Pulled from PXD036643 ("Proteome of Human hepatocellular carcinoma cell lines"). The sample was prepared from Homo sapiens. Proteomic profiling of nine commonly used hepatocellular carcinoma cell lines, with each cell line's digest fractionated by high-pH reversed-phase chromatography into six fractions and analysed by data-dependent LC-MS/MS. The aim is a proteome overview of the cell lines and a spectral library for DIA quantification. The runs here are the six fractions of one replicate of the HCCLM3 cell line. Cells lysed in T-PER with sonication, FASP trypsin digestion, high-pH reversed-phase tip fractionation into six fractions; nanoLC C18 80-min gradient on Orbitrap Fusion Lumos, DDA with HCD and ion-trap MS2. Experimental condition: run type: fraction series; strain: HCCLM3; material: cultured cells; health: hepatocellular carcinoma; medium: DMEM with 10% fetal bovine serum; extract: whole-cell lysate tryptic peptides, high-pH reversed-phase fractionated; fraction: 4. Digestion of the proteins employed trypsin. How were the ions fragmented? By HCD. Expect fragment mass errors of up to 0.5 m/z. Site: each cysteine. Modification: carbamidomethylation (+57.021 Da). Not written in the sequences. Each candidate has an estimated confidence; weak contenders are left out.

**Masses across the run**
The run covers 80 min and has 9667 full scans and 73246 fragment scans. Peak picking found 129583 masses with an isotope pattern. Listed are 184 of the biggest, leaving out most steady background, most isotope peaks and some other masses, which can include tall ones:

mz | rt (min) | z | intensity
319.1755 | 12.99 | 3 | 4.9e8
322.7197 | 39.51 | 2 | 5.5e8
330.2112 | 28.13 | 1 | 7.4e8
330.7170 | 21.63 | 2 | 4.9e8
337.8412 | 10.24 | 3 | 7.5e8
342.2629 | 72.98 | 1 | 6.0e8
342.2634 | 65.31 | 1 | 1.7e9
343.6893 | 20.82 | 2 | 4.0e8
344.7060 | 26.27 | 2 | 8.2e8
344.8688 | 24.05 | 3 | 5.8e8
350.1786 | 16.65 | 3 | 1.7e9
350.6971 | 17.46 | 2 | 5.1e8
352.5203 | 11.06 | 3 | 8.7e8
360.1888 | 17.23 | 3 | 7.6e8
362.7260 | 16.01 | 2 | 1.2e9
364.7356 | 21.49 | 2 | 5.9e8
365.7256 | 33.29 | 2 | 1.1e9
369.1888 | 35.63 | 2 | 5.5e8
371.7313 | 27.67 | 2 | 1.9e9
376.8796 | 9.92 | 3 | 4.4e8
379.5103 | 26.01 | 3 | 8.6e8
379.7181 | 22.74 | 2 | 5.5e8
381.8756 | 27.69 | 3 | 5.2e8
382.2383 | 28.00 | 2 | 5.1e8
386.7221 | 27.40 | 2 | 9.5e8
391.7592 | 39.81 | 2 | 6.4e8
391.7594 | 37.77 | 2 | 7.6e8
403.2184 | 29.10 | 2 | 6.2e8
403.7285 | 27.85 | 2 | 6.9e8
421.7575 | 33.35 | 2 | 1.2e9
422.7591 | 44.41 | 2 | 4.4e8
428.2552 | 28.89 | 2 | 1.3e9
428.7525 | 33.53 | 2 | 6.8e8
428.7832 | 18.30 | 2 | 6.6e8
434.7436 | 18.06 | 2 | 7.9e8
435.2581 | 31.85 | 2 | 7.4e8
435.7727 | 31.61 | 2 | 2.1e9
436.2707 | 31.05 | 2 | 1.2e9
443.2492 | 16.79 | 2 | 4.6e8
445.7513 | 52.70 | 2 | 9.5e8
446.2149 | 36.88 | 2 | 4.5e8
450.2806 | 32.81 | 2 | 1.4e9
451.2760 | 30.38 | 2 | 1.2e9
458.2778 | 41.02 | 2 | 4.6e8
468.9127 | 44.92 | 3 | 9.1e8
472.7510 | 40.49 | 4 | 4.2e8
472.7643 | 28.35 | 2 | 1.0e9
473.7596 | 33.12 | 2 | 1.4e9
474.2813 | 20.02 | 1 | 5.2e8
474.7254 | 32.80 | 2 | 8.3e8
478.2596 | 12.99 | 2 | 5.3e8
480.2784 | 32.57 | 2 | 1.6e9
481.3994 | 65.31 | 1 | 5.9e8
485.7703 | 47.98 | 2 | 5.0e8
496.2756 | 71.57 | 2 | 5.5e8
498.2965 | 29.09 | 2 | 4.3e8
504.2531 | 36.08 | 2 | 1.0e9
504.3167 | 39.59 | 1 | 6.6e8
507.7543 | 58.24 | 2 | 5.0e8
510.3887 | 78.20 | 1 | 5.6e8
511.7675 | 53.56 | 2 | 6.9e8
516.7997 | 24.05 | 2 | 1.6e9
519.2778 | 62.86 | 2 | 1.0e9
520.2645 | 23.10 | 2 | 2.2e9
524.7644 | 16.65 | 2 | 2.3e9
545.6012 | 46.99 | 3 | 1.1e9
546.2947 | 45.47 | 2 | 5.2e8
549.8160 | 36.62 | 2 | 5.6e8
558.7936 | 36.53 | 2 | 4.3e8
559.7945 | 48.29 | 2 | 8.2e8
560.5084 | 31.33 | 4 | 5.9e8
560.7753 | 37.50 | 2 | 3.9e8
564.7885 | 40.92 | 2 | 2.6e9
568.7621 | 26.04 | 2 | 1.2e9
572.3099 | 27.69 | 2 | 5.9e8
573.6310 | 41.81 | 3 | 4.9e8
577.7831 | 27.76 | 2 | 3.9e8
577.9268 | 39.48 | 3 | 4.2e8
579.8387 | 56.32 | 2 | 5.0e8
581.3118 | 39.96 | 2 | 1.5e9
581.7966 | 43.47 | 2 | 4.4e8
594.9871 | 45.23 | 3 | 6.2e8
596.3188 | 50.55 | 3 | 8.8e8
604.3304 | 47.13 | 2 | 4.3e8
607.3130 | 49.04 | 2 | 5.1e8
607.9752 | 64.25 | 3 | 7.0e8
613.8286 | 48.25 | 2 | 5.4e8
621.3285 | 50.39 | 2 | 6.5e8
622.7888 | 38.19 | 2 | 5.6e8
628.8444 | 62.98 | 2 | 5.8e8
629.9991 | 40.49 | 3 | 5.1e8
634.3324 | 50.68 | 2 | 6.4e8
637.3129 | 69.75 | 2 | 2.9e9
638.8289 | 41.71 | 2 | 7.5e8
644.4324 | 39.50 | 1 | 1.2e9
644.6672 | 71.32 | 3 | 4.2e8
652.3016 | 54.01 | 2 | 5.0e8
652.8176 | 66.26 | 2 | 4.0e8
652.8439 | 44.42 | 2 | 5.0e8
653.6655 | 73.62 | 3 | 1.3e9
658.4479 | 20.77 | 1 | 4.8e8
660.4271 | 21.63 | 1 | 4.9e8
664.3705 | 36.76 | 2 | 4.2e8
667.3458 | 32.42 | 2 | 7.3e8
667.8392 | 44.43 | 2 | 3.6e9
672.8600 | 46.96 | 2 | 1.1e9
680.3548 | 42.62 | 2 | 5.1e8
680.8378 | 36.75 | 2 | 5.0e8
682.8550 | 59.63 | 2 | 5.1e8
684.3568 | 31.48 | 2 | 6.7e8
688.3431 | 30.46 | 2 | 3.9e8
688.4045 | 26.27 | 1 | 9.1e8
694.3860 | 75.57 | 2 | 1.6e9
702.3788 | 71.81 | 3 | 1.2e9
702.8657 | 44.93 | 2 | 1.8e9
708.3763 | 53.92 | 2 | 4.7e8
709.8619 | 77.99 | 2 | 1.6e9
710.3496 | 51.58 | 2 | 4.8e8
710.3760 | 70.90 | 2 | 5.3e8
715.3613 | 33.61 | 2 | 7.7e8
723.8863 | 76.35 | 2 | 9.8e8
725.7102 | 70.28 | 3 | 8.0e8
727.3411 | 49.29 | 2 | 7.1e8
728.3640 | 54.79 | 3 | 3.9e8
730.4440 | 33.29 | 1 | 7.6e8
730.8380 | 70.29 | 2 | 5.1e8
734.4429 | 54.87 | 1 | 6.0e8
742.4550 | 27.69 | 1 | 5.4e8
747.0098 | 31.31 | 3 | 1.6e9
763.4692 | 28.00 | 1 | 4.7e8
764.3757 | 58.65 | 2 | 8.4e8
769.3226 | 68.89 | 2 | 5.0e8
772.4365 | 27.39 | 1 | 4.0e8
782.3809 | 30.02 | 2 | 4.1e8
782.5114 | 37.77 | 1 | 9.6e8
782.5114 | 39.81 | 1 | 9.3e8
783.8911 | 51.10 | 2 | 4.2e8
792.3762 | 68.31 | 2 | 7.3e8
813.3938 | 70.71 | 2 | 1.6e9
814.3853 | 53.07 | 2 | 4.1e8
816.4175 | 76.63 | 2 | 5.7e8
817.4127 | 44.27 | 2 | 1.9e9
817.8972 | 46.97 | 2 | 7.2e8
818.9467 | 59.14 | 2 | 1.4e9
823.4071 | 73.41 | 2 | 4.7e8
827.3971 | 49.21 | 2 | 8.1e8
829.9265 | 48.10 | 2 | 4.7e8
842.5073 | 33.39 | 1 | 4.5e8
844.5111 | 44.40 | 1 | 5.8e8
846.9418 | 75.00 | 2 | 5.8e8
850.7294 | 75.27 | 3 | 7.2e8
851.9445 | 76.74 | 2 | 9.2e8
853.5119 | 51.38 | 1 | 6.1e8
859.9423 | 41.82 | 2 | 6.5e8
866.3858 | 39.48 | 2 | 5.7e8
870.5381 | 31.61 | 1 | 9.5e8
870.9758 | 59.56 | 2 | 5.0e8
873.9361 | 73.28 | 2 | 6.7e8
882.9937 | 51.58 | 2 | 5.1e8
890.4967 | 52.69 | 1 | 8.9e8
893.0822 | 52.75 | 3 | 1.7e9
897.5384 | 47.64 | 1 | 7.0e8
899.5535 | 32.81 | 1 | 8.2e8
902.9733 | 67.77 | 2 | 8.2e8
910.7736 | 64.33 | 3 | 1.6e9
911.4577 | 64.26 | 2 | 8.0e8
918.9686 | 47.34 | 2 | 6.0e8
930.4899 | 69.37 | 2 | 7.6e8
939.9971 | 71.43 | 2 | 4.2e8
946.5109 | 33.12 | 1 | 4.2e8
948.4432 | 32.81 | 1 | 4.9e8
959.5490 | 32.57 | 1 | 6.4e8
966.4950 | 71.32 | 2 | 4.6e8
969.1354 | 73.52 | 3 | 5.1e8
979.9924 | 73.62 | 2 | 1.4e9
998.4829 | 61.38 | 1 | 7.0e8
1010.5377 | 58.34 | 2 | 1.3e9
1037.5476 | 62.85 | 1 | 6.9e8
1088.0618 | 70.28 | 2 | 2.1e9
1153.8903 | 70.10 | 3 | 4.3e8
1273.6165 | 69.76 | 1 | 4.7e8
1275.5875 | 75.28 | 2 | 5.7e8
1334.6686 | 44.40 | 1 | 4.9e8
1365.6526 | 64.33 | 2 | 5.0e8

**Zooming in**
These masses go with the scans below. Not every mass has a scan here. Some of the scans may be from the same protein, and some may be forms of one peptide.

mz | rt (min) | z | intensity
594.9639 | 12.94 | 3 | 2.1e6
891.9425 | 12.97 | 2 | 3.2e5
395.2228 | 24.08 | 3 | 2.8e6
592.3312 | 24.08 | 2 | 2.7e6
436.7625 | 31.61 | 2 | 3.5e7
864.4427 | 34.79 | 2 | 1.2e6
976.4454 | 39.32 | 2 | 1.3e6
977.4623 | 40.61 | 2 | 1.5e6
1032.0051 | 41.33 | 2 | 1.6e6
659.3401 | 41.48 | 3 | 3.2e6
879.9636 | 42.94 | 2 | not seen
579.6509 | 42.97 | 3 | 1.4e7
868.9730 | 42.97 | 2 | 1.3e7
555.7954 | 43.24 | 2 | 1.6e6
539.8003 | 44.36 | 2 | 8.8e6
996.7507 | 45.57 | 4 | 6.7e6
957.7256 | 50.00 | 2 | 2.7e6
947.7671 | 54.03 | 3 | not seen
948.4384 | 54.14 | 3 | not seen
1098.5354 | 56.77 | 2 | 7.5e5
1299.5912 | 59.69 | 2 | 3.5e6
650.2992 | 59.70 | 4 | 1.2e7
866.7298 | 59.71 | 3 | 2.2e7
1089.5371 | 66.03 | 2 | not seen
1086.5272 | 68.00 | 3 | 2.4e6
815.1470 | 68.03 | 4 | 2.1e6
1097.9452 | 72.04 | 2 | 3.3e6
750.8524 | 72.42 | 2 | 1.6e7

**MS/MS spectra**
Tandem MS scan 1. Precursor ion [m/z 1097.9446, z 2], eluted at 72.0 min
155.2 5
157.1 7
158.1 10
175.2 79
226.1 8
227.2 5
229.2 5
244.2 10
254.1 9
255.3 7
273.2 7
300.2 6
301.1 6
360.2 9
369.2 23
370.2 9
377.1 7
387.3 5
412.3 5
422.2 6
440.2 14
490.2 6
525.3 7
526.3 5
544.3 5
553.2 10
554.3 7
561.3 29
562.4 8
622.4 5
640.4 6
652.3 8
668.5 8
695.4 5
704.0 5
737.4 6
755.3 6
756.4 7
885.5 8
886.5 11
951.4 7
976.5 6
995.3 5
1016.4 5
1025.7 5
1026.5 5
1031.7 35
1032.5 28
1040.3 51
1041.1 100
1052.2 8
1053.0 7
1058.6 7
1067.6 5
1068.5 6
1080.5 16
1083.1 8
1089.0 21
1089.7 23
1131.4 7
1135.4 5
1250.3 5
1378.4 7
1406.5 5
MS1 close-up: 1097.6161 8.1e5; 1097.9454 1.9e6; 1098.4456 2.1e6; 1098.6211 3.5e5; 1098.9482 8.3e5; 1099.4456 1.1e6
Hits: none found

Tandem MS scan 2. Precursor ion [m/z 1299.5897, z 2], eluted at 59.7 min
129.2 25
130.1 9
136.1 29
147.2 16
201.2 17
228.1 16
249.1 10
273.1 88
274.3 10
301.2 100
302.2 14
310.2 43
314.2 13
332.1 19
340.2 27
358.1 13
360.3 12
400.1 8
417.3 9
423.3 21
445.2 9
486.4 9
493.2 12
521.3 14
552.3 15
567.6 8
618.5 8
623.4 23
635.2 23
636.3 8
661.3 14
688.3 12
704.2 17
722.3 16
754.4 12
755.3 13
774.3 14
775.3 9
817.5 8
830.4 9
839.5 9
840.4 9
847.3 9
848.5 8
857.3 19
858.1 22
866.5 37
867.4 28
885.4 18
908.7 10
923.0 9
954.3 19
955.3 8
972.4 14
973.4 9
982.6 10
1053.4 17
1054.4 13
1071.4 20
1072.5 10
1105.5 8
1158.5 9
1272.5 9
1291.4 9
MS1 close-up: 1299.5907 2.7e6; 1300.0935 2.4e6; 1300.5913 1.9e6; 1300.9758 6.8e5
Hits:
1) HYGYNSYSVSNSEKDIMAEIYK: very strong, 99%
Explained peaks:
y1	147.2
y2	310.2
y3	423.3
y4	552.3
y5	623.4
y6	754.4
y8	982.6
b2	301.2
b3	358.1
b4	521.3
b5	635.2
b6	722.3
b7	885.4
b8	972.4
b9	1071.4
b10	1158.5
b11	1272.5
b15++	866.5
y1-H2O	129.2
b3-H2O	340.2
b6-H2O	704.2
b8-H2O	954.3
b9-H2O	1053.4
a2	273.1
a4	493.2
a7	857.3
Y immonium	136.1
b5 13C	636.3
b8 13C	973.4
b9 13C	1072.5

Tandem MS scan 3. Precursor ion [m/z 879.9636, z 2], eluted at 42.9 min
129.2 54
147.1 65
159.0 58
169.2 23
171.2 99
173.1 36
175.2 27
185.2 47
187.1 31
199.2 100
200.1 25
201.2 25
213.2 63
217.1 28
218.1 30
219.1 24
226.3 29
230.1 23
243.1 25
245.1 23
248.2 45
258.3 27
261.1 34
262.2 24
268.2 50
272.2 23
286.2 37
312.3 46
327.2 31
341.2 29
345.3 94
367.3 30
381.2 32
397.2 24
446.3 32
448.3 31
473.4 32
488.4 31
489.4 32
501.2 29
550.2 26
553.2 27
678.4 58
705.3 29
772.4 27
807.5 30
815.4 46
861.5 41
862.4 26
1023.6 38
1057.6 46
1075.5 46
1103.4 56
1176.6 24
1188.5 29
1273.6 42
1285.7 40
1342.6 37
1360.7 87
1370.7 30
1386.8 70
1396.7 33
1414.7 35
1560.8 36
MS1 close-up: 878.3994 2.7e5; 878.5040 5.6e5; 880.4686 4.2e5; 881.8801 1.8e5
Hits:
1) VVSISSEHLEPITPTK and a sodium ion in place of a proton (+21.982 Da), position not fixed by the fragments: strong, 90%
Explained peaks:
y1	147.1
y2	248.2
y3	345.3
y4	446.3
y7	807.5
y9	1057.6
y11	1273.6
y12	1360.7
y14	1560.8
b2	199.2
b3	286.2
b10	1103.4
b13	1414.7
y2-H2O	230.1
b3-H2O	268.2
b4-H2O	381.2
b13-H2O	1396.7
a2	171.2
a3	258.3

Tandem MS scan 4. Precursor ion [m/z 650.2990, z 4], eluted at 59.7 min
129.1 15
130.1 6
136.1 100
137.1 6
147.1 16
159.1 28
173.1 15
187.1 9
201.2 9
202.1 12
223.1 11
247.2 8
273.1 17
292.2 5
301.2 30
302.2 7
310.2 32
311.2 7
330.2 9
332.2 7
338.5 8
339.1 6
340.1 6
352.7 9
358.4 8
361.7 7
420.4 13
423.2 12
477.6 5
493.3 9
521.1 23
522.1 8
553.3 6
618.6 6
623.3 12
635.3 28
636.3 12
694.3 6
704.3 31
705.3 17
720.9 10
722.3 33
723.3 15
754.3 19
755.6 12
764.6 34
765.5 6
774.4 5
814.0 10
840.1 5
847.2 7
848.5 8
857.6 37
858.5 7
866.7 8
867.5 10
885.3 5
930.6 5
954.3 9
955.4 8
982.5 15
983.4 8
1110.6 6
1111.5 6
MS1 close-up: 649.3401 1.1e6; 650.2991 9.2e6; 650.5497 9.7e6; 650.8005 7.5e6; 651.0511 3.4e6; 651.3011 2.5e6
Same neutral mass as scan 2, at another charge and at about the same time. Shared peaks include that scan's b7, b15++, y1, y2, y3, y5, y6 and y8.
Hits:
1) HYGYNSYSVSNSEKDIMAEIYK: very strong, 99%
Explained peaks:
y1	147.1
y2	310.2
y3	423.2
y5	623.3
y6	754.3
y7	867.5
y8	982.5
y9	1110.6
y12++	720.9
y13++	764.6
y14++	814.0
y15++	857.6
b2	301.2
b4	521.1
b5	635.3
b6	722.3
b6++	361.7
b7	885.3
b15++	866.7
y1-H2O	129.1
y2-H2O	292.2
y15-H2O++	848.5
b3-H2O	340.1
b6-H2O	704.3
b8-H2O	954.3
a2	273.1
a3	330.2
a6	694.3
Y immonium	136.1
b4 13C	522.1
b5 13C	636.3
b6 13C	723.3
y8 13C	983.4

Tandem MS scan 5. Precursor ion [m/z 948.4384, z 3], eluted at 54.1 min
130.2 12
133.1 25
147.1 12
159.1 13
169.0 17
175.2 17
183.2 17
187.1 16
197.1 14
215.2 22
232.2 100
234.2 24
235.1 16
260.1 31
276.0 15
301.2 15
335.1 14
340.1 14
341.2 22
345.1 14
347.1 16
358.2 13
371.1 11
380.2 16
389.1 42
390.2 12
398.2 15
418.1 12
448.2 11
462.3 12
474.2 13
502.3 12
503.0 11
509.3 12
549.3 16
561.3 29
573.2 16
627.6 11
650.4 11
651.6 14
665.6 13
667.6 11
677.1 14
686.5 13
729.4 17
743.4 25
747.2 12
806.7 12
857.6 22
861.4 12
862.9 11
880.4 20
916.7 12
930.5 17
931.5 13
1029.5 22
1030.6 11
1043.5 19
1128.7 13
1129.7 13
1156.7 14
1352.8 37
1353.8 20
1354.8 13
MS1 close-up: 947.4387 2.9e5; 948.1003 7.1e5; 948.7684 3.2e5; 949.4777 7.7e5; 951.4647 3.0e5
Hits:
1) CVELDCWEGPGGEPVIYHGHTLTSK via the M+2 peak: very strong, 99%
Explained peaks:
y1	147.1
y2	234.2
y3	335.1
y4	448.2
y5	549.3
y7	743.4
y8	880.4
y9	1043.5
y10	1156.7
y12	1352.8
y12++	677.1
b2	260.1
b3	389.1
b4	502.3
b3-H2O	371.1
a2	232.2
a4	474.2
W immonium	159.1
b3 13C	390.2
y12 13C	1353.8

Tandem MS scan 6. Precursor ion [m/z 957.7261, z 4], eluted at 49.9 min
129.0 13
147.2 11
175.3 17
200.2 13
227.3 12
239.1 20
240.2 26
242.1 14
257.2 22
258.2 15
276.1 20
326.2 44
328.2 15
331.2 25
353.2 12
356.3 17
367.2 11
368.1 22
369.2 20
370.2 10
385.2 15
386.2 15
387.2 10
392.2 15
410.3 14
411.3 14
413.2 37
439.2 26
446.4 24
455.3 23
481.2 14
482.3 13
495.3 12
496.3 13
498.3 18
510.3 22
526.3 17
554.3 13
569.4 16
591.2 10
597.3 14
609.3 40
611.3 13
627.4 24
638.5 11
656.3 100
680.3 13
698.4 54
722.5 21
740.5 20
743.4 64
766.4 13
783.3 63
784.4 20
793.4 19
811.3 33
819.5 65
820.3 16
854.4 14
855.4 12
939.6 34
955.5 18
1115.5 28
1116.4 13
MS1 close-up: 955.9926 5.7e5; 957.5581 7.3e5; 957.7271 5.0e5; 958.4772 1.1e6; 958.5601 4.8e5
Hits:
1) AQQEQLLLQKQLQ(deam)QQQQQPPSQLCTAPASSHER: very weak, 10%
2) AQQEQLLLQKQLQQQQQQ(deam)PPSQLCTAPASSHER: very weak, 10%
3) AQQEQLLLQ(deam)KQLQQQQQQPPSQLCTAPASSHER: very weak, 10%
4) AQQEQLLLQKQ(deam)LQQQQQQPPSQLCTAPASSHER: very weak, 10%
These differ only in where the modification sits.
Explained peaks, assuming the first:
y1	175.3
y7	783.3
y7++	392.2
y8	854.4
y9	955.5
y10	1115.5
y13++	722.5
y15++	819.5
b2	200.2
b3	328.2
b6	698.4
b7	811.3
y5-H2O	597.3
y7-NH3	766.4
b4-H2O	439.2
b6-H2O	680.3
b7-H2O	793.4
y7 13C	784.4
y10 13C	1116.4

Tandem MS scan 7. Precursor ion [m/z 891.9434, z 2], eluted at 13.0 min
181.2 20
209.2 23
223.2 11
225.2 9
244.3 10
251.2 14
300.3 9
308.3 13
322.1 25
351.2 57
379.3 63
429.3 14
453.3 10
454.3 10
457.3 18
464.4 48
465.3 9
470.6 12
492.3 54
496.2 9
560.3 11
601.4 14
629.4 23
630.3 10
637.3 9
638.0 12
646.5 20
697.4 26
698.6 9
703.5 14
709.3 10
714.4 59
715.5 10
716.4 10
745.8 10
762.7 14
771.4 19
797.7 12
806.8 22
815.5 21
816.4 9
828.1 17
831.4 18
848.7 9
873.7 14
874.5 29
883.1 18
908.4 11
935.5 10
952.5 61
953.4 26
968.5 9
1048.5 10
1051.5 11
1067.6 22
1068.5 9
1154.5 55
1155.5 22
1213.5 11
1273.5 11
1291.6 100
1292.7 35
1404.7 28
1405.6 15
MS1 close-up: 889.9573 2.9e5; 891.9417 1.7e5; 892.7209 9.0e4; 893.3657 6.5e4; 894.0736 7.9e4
Hits:
1) GIAHLHSDHTPCGRPK: very strong, 99%
Explained peaks:
y2	244.3
y4	457.3
y6	714.4
y7	815.5
y8	952.5
y9	1067.6
y10	1154.5
y11	1291.6
y11++	646.5
y12	1404.7
y13++	771.4
b4	379.3
b5	492.3
b6	629.4
b7	716.4
b8	831.4
b9	968.5
y8-NH3	935.5
b10-H2O	1051.5
a4	351.2
a6	601.4
p-H2O++	883.1
b6 13C	630.3
y6 13C	715.5
y7 13C	816.4
y8 13C	953.4
y9 13C	1068.5
y10 13C	1155.5
y11 13C	1292.7
y12 13C	1405.6

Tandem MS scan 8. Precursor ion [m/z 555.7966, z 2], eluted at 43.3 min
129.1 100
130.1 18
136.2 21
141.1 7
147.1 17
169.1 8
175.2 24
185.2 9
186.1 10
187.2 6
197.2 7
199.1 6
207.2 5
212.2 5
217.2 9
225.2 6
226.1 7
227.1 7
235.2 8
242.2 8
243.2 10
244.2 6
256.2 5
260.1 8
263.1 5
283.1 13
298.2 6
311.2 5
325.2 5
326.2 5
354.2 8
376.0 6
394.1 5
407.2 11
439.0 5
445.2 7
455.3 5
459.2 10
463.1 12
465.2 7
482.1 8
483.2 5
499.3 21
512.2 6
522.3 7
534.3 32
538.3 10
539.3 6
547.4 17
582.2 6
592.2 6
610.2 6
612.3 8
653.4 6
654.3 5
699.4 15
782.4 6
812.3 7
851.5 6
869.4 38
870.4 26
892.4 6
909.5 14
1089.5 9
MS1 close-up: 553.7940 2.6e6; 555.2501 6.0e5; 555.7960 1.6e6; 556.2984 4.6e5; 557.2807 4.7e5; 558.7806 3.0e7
Hits:
1) LKSEMDFLK: very strong, 99%
Explained peaks:
y1	147.1
y2	260.1
y3	407.2
y4	522.3
y5	653.4
y6	782.4
y7	869.4
y8++	499.3
y1-H2O	129.1
y2-NH3	243.2
b2-NH3	225.2
b3-H2O	311.2
y7 13C	870.4

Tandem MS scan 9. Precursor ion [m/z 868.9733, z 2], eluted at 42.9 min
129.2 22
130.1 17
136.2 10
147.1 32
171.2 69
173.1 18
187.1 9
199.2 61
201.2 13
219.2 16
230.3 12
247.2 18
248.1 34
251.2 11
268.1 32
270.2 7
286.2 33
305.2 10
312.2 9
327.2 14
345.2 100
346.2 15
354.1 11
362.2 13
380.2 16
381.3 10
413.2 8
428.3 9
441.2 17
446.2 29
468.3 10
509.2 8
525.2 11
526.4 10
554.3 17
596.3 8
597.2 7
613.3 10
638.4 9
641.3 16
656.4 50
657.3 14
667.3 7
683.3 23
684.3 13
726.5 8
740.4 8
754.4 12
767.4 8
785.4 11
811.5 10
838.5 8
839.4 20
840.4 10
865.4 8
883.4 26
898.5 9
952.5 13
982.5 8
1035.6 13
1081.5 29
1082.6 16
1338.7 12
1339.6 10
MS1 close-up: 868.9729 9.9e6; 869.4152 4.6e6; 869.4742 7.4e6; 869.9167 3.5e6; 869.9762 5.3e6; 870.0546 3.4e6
Against scan 3, the neutral mass is about 21.98 Da lighter. The peaks in common include scan 3's b2, b3, y1, y2, y3 and y4. Moved by the same mass: that scan's b10 to 1081.5, y7 to 785.4, y9 to 1035.6, y12 to 1338.7.
Hits:
1) VVSISSEHLEPITPTK: very strong, 99%
Explained peaks:
y1	147.1
y2	248.1
y3	345.2
y4	446.2
y6	656.4
y7	785.4
y8	898.5
y9	1035.6
y12	1338.7
y13++	726.5
b2	199.2
b3	286.2
b8	839.4
b9	952.5
b10	1081.5
y1-H2O	129.2
y3-H2O	327.2
y4-H2O	428.3
y6-H2O	638.4
y7-H2O	767.4
y9-H2O++	509.2
b3-H2O	268.1
b5-H2O	468.3
a2	171.2
a8	811.5
y6 13C	657.3
b8 13C	840.4
b10 13C	1082.6
y12 13C	1339.6

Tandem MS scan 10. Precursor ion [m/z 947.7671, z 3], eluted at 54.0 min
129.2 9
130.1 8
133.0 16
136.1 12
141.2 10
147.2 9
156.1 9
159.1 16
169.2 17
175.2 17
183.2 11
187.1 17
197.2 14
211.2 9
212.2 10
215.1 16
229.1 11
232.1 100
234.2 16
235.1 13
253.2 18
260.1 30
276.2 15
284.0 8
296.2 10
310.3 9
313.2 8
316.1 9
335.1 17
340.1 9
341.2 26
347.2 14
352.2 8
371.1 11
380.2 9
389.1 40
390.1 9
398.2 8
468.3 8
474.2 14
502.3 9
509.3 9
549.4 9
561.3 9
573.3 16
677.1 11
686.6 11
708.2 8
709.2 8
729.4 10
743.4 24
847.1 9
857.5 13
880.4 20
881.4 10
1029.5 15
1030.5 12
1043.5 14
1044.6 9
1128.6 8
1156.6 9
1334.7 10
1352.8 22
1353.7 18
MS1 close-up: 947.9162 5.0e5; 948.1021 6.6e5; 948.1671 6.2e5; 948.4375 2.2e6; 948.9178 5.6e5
Hits:
1) CVELDCWEGPGGEPVIYHGHTLTSK: very strong, 99%
Explained peaks:
y1	147.2
y2	234.2
y3	335.1
y5	549.4
y7	743.4
y8	880.4
y9	1043.5
y10	1156.6
y12	1352.8
y12++	677.1
y16++	847.1
b2	260.1
b3	389.1
b4	502.3
y12-H2O	1334.7
b3-H2O	371.1
a1	133.0
a2	232.1
a4	474.2
Y immonium	136.1
W immonium	159.1
b3 13C	390.1
y8 13C	881.4
y9 13C	1044.6
y12 13C	1353.7

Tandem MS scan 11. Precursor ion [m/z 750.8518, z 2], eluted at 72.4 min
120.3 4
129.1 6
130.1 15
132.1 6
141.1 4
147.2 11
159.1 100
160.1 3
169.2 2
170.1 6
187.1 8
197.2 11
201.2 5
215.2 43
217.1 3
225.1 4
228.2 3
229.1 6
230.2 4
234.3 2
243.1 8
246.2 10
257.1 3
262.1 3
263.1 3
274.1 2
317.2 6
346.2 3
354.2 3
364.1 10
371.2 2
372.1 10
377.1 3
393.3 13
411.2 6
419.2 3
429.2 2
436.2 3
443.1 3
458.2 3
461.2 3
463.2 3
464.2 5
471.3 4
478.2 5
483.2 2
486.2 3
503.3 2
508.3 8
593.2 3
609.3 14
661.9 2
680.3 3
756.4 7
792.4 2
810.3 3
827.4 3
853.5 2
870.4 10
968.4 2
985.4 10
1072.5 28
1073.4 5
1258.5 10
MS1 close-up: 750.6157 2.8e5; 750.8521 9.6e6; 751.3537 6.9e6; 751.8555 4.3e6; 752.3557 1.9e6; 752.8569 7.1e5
Hits:
1) ELWSDNFTDFVK: very strong, 99%
Explained peaks:
y1	147.2
y2	246.2
y3	393.3
y4	508.3
y5	609.3
y6	756.4
y7	870.4
y8	985.4
y9	1072.5
y10	1258.5
b2	243.1
b3	429.2
y1-H2O	129.1
y1-NH3	130.1
y2-H2O	228.2
y2-NH3	229.1
y7-NH3	853.5
y8-NH3	968.4
b2-H2O	225.1
b3-H2O	411.2
a2	215.2
W immonium	159.1
y9 13C	1073.4

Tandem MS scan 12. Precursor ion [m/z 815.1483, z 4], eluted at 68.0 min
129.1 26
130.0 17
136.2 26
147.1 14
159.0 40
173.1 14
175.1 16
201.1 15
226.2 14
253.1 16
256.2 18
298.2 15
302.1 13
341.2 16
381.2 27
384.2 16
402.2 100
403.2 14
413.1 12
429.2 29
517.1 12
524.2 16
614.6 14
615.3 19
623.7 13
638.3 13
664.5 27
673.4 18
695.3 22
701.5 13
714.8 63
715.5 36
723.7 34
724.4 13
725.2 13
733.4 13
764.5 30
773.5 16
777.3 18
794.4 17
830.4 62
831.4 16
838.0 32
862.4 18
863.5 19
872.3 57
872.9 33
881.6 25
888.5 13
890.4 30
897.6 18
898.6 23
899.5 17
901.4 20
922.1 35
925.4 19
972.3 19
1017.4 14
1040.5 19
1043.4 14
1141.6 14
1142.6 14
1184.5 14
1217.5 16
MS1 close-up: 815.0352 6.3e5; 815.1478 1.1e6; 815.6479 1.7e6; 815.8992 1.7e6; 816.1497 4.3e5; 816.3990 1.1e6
Hits:
1) DHCVQHLPDGSVTVESVLLQAAAPSEDPGTK: very strong, 99%
Explained peaks:
y1	147.1
y4	402.2
y5	517.1
y7	733.4
y8	830.4
y9	901.4
y10	972.3
y11	1043.4
y24++	1184.5
b2	253.1
b3	413.1
b6	777.3
b7	890.4
b11++	623.7
b12++	673.4
b13++	723.7
b14++	773.5
b15++	838.0
b16++	881.6
y4-H2O	384.2
y18-H2O++	897.6
b17-H2O++	922.1
a7	862.4
b7-H2O or b16-H2O++	872.3
y4 13C	403.2
y8 13C	831.4

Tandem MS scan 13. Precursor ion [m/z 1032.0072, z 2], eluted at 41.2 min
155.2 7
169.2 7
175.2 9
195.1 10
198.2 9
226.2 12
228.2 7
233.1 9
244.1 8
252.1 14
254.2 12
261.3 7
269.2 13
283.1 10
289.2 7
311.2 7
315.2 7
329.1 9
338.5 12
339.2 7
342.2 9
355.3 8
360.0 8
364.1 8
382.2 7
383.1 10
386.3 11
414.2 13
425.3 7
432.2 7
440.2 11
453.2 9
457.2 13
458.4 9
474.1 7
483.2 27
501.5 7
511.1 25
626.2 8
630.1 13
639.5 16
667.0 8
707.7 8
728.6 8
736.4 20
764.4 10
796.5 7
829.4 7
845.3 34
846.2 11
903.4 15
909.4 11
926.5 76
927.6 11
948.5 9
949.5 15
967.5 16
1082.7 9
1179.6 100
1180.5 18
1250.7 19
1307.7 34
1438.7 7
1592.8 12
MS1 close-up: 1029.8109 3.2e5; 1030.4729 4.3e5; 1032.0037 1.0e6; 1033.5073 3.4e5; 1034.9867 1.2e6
Hits:
1) QSGTPPGMGAPGVPGAAGVGGAGGR: very strong, 99%
Explained peaks:
y1	175.2
y3	289.2
y6	474.1
y11	829.4
y12	926.5
y14	1082.7
y15	1179.6
y16	1250.7
y17	1307.7
y18	1438.7
y20	1592.8
y21++	845.3
y4-H2O	342.2
y6-NH3	457.2
y12-NH3	909.4
b2-H2O	198.2
b5-H2O	453.2
b9-NH3	796.5
y12 13C	927.6
y15 13C	1180.5

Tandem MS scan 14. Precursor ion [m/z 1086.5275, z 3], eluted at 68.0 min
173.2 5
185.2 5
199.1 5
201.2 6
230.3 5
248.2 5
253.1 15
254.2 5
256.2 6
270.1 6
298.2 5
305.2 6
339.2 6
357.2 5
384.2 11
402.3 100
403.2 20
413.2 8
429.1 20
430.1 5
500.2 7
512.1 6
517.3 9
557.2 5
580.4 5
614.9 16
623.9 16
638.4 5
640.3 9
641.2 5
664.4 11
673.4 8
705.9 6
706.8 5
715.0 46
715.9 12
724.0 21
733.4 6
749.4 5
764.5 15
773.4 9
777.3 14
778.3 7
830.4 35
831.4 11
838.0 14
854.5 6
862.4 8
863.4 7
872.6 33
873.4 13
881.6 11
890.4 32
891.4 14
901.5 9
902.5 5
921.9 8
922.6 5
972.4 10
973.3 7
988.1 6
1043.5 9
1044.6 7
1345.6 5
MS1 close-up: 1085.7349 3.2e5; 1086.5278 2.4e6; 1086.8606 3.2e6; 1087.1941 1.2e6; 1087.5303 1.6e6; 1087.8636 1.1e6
The same neutral mass as scan 12, at another charge and at about the same time. Recurring here: that scan's b16++, y4, y5, y7, y8, y9, y10 and y11.
Hits:
1) DHCVQHLPDGSVTVESVLLQAAAPSEDPGTK: very strong, 99%
Explained peaks:
y2	248.2
y3	305.2
y4	402.3
y5	517.3
y7	733.4
y8	830.4
y9	901.5
y10	972.4
y11	1043.5
b2	253.1
b3	413.2
b4	512.1
b5	640.3
b6	777.3
b7	890.4
b10++	580.4
b11++	623.9
b12	1345.6
b12++	673.4
b13++	724.0
b14++	773.4
b15++	838.0
b16++	881.6
y4-H2O	384.2
y5-NH3	500.2
b12-H2O++	664.4
b13-H2O++	715.0
b14-H2O++	764.5
b16-H2O++	872.6
b17-H2O++	921.9
a7	862.4
b11-H2O++ or b17-H2O+++	614.9
y4 13C	403.2
b6 13C	778.3
y8 13C	831.4
b7 13C	891.4
y9 13C	902.5
y10 13C	973.3
y11 13C	1044.6

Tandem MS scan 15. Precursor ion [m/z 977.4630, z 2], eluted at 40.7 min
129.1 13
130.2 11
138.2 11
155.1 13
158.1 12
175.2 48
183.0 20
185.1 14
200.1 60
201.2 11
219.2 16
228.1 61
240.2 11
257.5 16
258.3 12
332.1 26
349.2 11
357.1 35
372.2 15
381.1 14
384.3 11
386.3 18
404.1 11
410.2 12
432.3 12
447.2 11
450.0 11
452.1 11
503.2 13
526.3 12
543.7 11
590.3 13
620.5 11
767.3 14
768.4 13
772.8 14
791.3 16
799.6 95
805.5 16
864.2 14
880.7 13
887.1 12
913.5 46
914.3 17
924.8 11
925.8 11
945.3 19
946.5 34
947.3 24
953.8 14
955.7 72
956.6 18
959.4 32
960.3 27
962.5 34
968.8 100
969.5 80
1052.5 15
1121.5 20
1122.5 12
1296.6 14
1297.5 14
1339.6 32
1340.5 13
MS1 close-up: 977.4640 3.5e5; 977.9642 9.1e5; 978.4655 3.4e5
Hits: unknown

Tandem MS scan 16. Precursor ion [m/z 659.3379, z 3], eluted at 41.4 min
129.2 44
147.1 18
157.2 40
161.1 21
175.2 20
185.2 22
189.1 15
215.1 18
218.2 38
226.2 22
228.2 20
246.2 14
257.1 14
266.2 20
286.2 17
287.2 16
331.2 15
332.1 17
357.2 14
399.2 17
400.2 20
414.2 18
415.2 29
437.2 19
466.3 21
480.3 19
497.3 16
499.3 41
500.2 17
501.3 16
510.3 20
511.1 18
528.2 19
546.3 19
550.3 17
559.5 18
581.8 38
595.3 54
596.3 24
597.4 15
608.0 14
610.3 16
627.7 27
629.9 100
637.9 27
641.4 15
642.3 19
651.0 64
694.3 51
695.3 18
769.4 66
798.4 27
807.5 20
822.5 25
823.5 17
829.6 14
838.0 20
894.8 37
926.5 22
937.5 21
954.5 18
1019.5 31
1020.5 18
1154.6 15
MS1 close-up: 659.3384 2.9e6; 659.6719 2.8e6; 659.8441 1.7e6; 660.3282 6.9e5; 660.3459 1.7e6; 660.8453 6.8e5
Hits:
1) GMLQRPDQLDKVEQYR: very strong, 99%
Explained peaks:
y1	175.2
y3	466.3
y4	595.3
y5	694.3
y6	822.5
y7	937.5
y13++	838.0
y14++	894.8
b2	189.1
b7	798.4
b8	926.5
b10	1154.6
y1-H2O	157.2
y4 13C	596.3
y5 13C	695.3
y6 13C	823.5

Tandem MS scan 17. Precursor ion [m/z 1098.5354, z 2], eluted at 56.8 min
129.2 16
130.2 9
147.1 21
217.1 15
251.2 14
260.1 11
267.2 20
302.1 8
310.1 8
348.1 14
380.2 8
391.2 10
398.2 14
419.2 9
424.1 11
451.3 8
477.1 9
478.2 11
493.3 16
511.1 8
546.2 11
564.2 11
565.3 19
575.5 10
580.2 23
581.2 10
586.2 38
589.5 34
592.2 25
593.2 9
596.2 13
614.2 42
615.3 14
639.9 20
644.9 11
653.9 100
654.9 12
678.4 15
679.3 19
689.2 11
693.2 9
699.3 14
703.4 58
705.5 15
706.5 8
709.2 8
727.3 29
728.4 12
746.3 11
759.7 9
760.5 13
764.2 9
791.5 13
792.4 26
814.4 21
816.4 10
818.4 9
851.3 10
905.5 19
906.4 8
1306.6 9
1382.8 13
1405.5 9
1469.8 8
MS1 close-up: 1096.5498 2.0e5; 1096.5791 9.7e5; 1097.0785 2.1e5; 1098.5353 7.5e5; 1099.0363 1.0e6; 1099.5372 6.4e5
Hits:
1) TDMEHLSPEHEVILSSMIK: very strong, 99%
Explained peaks:
y1	147.1
y2	260.1
y3	391.2
y4	478.2
y5	565.3
y6	678.4
y7	791.5
y12	1382.8
y13	1469.8
b2	217.1
b3	348.1
b4	477.1
b5	614.2
b6	727.3
b7	814.4
b10++	589.5
b11	1306.6
b11++	653.9
b12	1405.5
b12++	703.4
b14++	816.4
y1-H2O	129.2
b5-H2O	596.2
b6-H2O	709.2
a5	586.2
a6	699.3
b5 13C	615.3
b6 13C	728.4

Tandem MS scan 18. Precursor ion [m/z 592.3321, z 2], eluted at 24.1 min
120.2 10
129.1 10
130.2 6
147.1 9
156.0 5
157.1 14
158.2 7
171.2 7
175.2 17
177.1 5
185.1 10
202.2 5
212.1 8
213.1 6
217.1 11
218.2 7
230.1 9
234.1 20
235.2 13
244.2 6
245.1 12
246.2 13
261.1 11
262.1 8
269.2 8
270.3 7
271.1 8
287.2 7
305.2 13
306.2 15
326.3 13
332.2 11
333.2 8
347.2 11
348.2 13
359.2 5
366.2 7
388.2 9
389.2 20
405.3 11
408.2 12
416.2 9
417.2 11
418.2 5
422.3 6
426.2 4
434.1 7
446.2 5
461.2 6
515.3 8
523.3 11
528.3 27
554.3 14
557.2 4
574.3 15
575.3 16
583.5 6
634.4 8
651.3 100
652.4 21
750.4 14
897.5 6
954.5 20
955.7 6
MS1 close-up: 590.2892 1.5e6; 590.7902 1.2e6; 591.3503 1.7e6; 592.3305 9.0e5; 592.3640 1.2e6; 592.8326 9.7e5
Hits:
1) QTGFVPPGRPK: very strong, 99%
Explained peaks:
y1	147.1
y2	244.2
y5	554.3
y6	651.3
y6++	326.3
y7	750.4
y8	897.5
y9	954.5
y10++	528.3
b2	230.1
b3	287.2
b4	434.1
y1-H2O	129.1
y6-NH3	634.4
b2-H2O	212.1
b3-H2O	269.2
b4-H2O	416.2
b4-NH3	417.2
b5-H2O	515.3
a2	202.2
p-H2O++	583.5
F immonium	120.2
y6 13C	652.4
y9 13C	955.7

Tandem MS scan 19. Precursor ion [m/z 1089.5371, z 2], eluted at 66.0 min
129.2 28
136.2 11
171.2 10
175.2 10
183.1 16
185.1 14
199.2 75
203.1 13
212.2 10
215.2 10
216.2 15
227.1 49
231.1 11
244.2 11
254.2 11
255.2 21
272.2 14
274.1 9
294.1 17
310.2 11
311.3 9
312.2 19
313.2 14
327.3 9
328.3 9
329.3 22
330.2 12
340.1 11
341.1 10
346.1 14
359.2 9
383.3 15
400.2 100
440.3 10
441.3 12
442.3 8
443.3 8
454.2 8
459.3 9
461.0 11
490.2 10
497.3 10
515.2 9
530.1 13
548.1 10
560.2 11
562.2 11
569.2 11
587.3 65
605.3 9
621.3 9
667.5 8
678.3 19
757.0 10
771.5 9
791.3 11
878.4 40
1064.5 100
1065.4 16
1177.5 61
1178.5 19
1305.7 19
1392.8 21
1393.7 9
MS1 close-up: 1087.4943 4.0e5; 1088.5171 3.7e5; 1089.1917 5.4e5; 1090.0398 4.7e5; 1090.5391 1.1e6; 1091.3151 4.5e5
Hits:
1) IIVDDDDSKIWSLYDAGPR: very strong, 99%
Explained peaks:
y1	175.2
y2	272.2
y3	329.3
y4	400.2
y5	515.2
y6	678.3
y7	791.3
y8	878.4
y9	1064.5
y10	1177.5
y11	1305.7
y12	1392.8
b2	227.1
b4	441.3
y2-H2O	254.2
y3-NH3	312.2
y5-H2O	497.3
a2	199.2
Y immonium	136.2
y9 13C	1065.4
y10 13C	1178.5
y12 13C	1393.7

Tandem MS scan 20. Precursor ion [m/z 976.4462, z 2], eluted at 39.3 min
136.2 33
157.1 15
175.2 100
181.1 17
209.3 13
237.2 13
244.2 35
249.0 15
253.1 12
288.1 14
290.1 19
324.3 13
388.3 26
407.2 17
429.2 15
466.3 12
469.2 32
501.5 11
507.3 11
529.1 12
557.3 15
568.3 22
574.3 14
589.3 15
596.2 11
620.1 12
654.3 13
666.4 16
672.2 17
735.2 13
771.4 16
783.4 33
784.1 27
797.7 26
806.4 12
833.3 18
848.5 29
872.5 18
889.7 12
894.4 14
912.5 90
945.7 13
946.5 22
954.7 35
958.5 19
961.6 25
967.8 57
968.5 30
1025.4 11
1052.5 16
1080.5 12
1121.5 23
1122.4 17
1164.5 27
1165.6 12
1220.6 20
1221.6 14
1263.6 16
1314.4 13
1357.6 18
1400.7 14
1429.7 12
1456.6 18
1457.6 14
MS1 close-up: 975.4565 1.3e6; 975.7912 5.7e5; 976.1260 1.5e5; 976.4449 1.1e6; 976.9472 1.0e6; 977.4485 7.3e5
Hits: no reliable match

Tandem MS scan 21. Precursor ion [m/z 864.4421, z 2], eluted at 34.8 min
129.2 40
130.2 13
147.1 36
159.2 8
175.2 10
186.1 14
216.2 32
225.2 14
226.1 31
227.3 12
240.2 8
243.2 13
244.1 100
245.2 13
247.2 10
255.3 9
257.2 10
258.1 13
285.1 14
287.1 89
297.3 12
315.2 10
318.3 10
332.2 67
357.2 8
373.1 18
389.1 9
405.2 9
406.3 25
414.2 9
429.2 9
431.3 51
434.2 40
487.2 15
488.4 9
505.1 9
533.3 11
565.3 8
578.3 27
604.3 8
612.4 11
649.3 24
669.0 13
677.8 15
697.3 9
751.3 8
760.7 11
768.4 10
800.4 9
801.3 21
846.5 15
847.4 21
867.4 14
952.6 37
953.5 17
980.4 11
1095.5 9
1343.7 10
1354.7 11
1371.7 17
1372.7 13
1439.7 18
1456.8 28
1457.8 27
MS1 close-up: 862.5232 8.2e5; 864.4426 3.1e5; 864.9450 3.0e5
Hits:
1) QNFDVRPQSGANGLPK: very strong, 99%
Explained peaks:
y1	147.1
y2	244.1
y3	357.2
y4	414.2
y12++	612.4
y15++	800.4
b2	243.2
b4	505.1
b5	604.3
b13	1371.7
y1-H2O	129.2
b2-H2O	225.2
b3-NH3	373.1
b4-H2O	487.2
b13-NH3	1354.7
b2-NH3 or y2-H2O	226.1
b13 13C	1372.7

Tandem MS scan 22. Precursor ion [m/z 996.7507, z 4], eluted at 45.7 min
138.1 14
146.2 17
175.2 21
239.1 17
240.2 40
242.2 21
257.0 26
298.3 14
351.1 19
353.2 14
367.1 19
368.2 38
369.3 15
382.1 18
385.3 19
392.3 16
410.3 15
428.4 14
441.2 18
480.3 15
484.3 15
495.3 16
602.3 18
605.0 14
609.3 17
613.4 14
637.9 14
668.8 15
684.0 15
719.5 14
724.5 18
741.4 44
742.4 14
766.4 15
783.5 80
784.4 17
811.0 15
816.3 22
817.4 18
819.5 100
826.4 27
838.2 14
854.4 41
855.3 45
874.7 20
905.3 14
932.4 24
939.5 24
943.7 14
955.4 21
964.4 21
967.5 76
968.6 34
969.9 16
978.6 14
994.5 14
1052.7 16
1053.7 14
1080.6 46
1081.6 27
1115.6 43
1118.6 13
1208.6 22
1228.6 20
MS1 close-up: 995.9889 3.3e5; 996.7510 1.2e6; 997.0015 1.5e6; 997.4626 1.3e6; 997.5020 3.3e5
Hits:
1) RAQQEQLLLQKQLQ(deam)QQQQQPPSQLCTAPASSHER: very weak, 10%
2) RAQQEQLLLQKQLQQQQQQ(deam)PPSQLCTAPASSHER: very weak, 10%
3) RAQQEQLLLQKQLQQ(deam)QQQQPPSQLCTAPASSHER: very weak, 10%
4) RAQQEQLLLQKQLQQQ(deam)QQQPPSQLCTAPASSHER: very weak, 10%
These differ only in where the modification sits.
Explained peaks, assuming the first:
y1	175.2
y3	441.2
y7	783.5
y7++	392.3
y9	955.4
y10	1115.6
y11	1228.6
y15++	819.5
b5	613.4
b6	741.4
b8	967.5
b9	1080.6
b10	1208.6
b10++	605.0
y7-NH3	766.4
b4 or b8++	484.3
b11++ or y18-H2O+++	668.8
y8 or b7	854.4
b6 13C	742.4
y7 13C	784.4
b8 13C	968.6
b9 13C	1081.6

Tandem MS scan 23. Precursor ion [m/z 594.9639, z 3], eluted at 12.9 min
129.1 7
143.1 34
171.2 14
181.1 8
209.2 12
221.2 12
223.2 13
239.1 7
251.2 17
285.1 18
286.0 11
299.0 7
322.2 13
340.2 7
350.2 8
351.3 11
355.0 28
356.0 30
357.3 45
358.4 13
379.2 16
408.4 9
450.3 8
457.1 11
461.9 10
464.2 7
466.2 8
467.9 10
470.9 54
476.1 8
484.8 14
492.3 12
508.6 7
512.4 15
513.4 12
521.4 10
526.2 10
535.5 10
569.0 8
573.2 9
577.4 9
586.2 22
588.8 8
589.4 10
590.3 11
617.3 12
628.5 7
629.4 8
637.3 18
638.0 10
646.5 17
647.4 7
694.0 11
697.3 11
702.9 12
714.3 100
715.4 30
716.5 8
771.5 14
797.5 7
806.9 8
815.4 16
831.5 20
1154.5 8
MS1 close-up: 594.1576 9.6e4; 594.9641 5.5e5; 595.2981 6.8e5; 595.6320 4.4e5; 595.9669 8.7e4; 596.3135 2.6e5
Same neutral mass as scan 7, in a different charge state and at about the same time. Recurring here: that scan's b5, b6, b8, y6, y7, y10, y11++ and y13++.
Hits:
1) GIAHLHSDHTPCGRPK: very strong, 99%
Explained peaks:
y5	617.3
y6	714.3
y7	815.4
y7++	408.4
y10	1154.5
y11++	646.5
y12++	702.9
y13++	771.5
y14++	806.9
b2	171.2
b4	379.2
b5	492.3
b6	629.4
b8	831.5
b9++	484.8
b10++	535.5
b10+++	357.3
y1-H2O	129.1
y7-H2O	797.5
y8-H2O++	467.9
y10-H2O++	569.0
y12-H2O++	694.0
a2	143.1
a5	464.2
y6 13C	715.4

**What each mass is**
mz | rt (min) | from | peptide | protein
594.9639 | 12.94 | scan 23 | GIAHLHSDHTPCGRPK | TGFBR2
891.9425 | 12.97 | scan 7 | GIAHLHSDHTPCGRPK | TGFBR2
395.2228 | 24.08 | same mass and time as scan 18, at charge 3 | QTGFVPPGRPK | EXOC3
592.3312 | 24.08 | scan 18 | QTGFVPPGRPK | EXOC3
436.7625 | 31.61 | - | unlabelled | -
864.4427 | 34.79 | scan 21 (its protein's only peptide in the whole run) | QNFDVRPQSGANGLPK | ARLN (rests on one peptide)
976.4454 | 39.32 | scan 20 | unlabelled | -
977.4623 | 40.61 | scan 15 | unlabelled | -
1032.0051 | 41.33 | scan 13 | QSGTPPGMGAPGVPGAAGVGGAGGR | RELCH
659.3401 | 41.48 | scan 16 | GMLQRPDQLDKVEQYR | EXOC3
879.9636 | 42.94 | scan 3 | VVSISSEHLEPITPTK with a sodium ion in place of a proton (+21.982 Da) (unlocalised) | SUPT5H
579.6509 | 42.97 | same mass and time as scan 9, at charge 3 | VVSISSEHLEPITPTK | SUPT5H
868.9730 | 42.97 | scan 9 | VVSISSEHLEPITPTK | SUPT5H
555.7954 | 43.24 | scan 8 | LKSEMDFLK | RELCH
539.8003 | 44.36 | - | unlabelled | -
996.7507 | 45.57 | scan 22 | RAQQEQLLLQKQLQ(deam)QQQQQPPSQLCTAPASSHER (only a guess) | PALM2AKAP2, if the peptide is right
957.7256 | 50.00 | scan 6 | AQQEQLLLQKQLQ(deam)QQQQQPPSQLCTAPASSHER (only a guess) | PALM2AKAP2, if the peptide is right
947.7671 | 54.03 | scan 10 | CVELDCWEGPGGEPVIYHGHTLTSK | PLCD3
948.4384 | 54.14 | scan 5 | CVELDCWEGPGGEPVIYHGHTLTSK via the M+2 peak | PLCD3
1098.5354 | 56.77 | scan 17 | TDMEHLSPEHEVILSSMIK | RELCH
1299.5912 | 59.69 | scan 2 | HYGYNSYSVSNSEKDIMAEIYK | CTSB
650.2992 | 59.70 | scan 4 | HYGYNSYSVSNSEKDIMAEIYK | CTSB
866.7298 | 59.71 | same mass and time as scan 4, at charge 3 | HYGYNSYSVSNSEKDIMAEIYK | CTSB
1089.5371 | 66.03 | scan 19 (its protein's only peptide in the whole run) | IIVDDDDSKIWSLYDAGPR | SPG21 (rests on one peptide)
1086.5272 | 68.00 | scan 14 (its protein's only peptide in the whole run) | DHCVQHLPDGSVTVESVLLQAAAPSEDPGTK | INTS11 (rests on one peptide)
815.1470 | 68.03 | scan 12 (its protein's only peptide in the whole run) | DHCVQHLPDGSVTVESVLLQAAAPSEDPGTK | INTS11 (rests on one peptide)
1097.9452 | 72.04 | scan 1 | unlabelled | -
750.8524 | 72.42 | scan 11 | ELWSDNFTDFVK | STK4

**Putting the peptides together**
- Scans 8, 13 and 17: 3 peptides of RAB11-binding protein RELCH (RELCH, Q9P260). These scans cover residues 140-164, 383-391 and 1143-1161 of its 1216 residues.
- Scans 16 and 18: 2 peptides of Exocyst complex component 3 (EXOC3, O60645). These scans cover residues 18-33 and 232-242 of its 745 residues.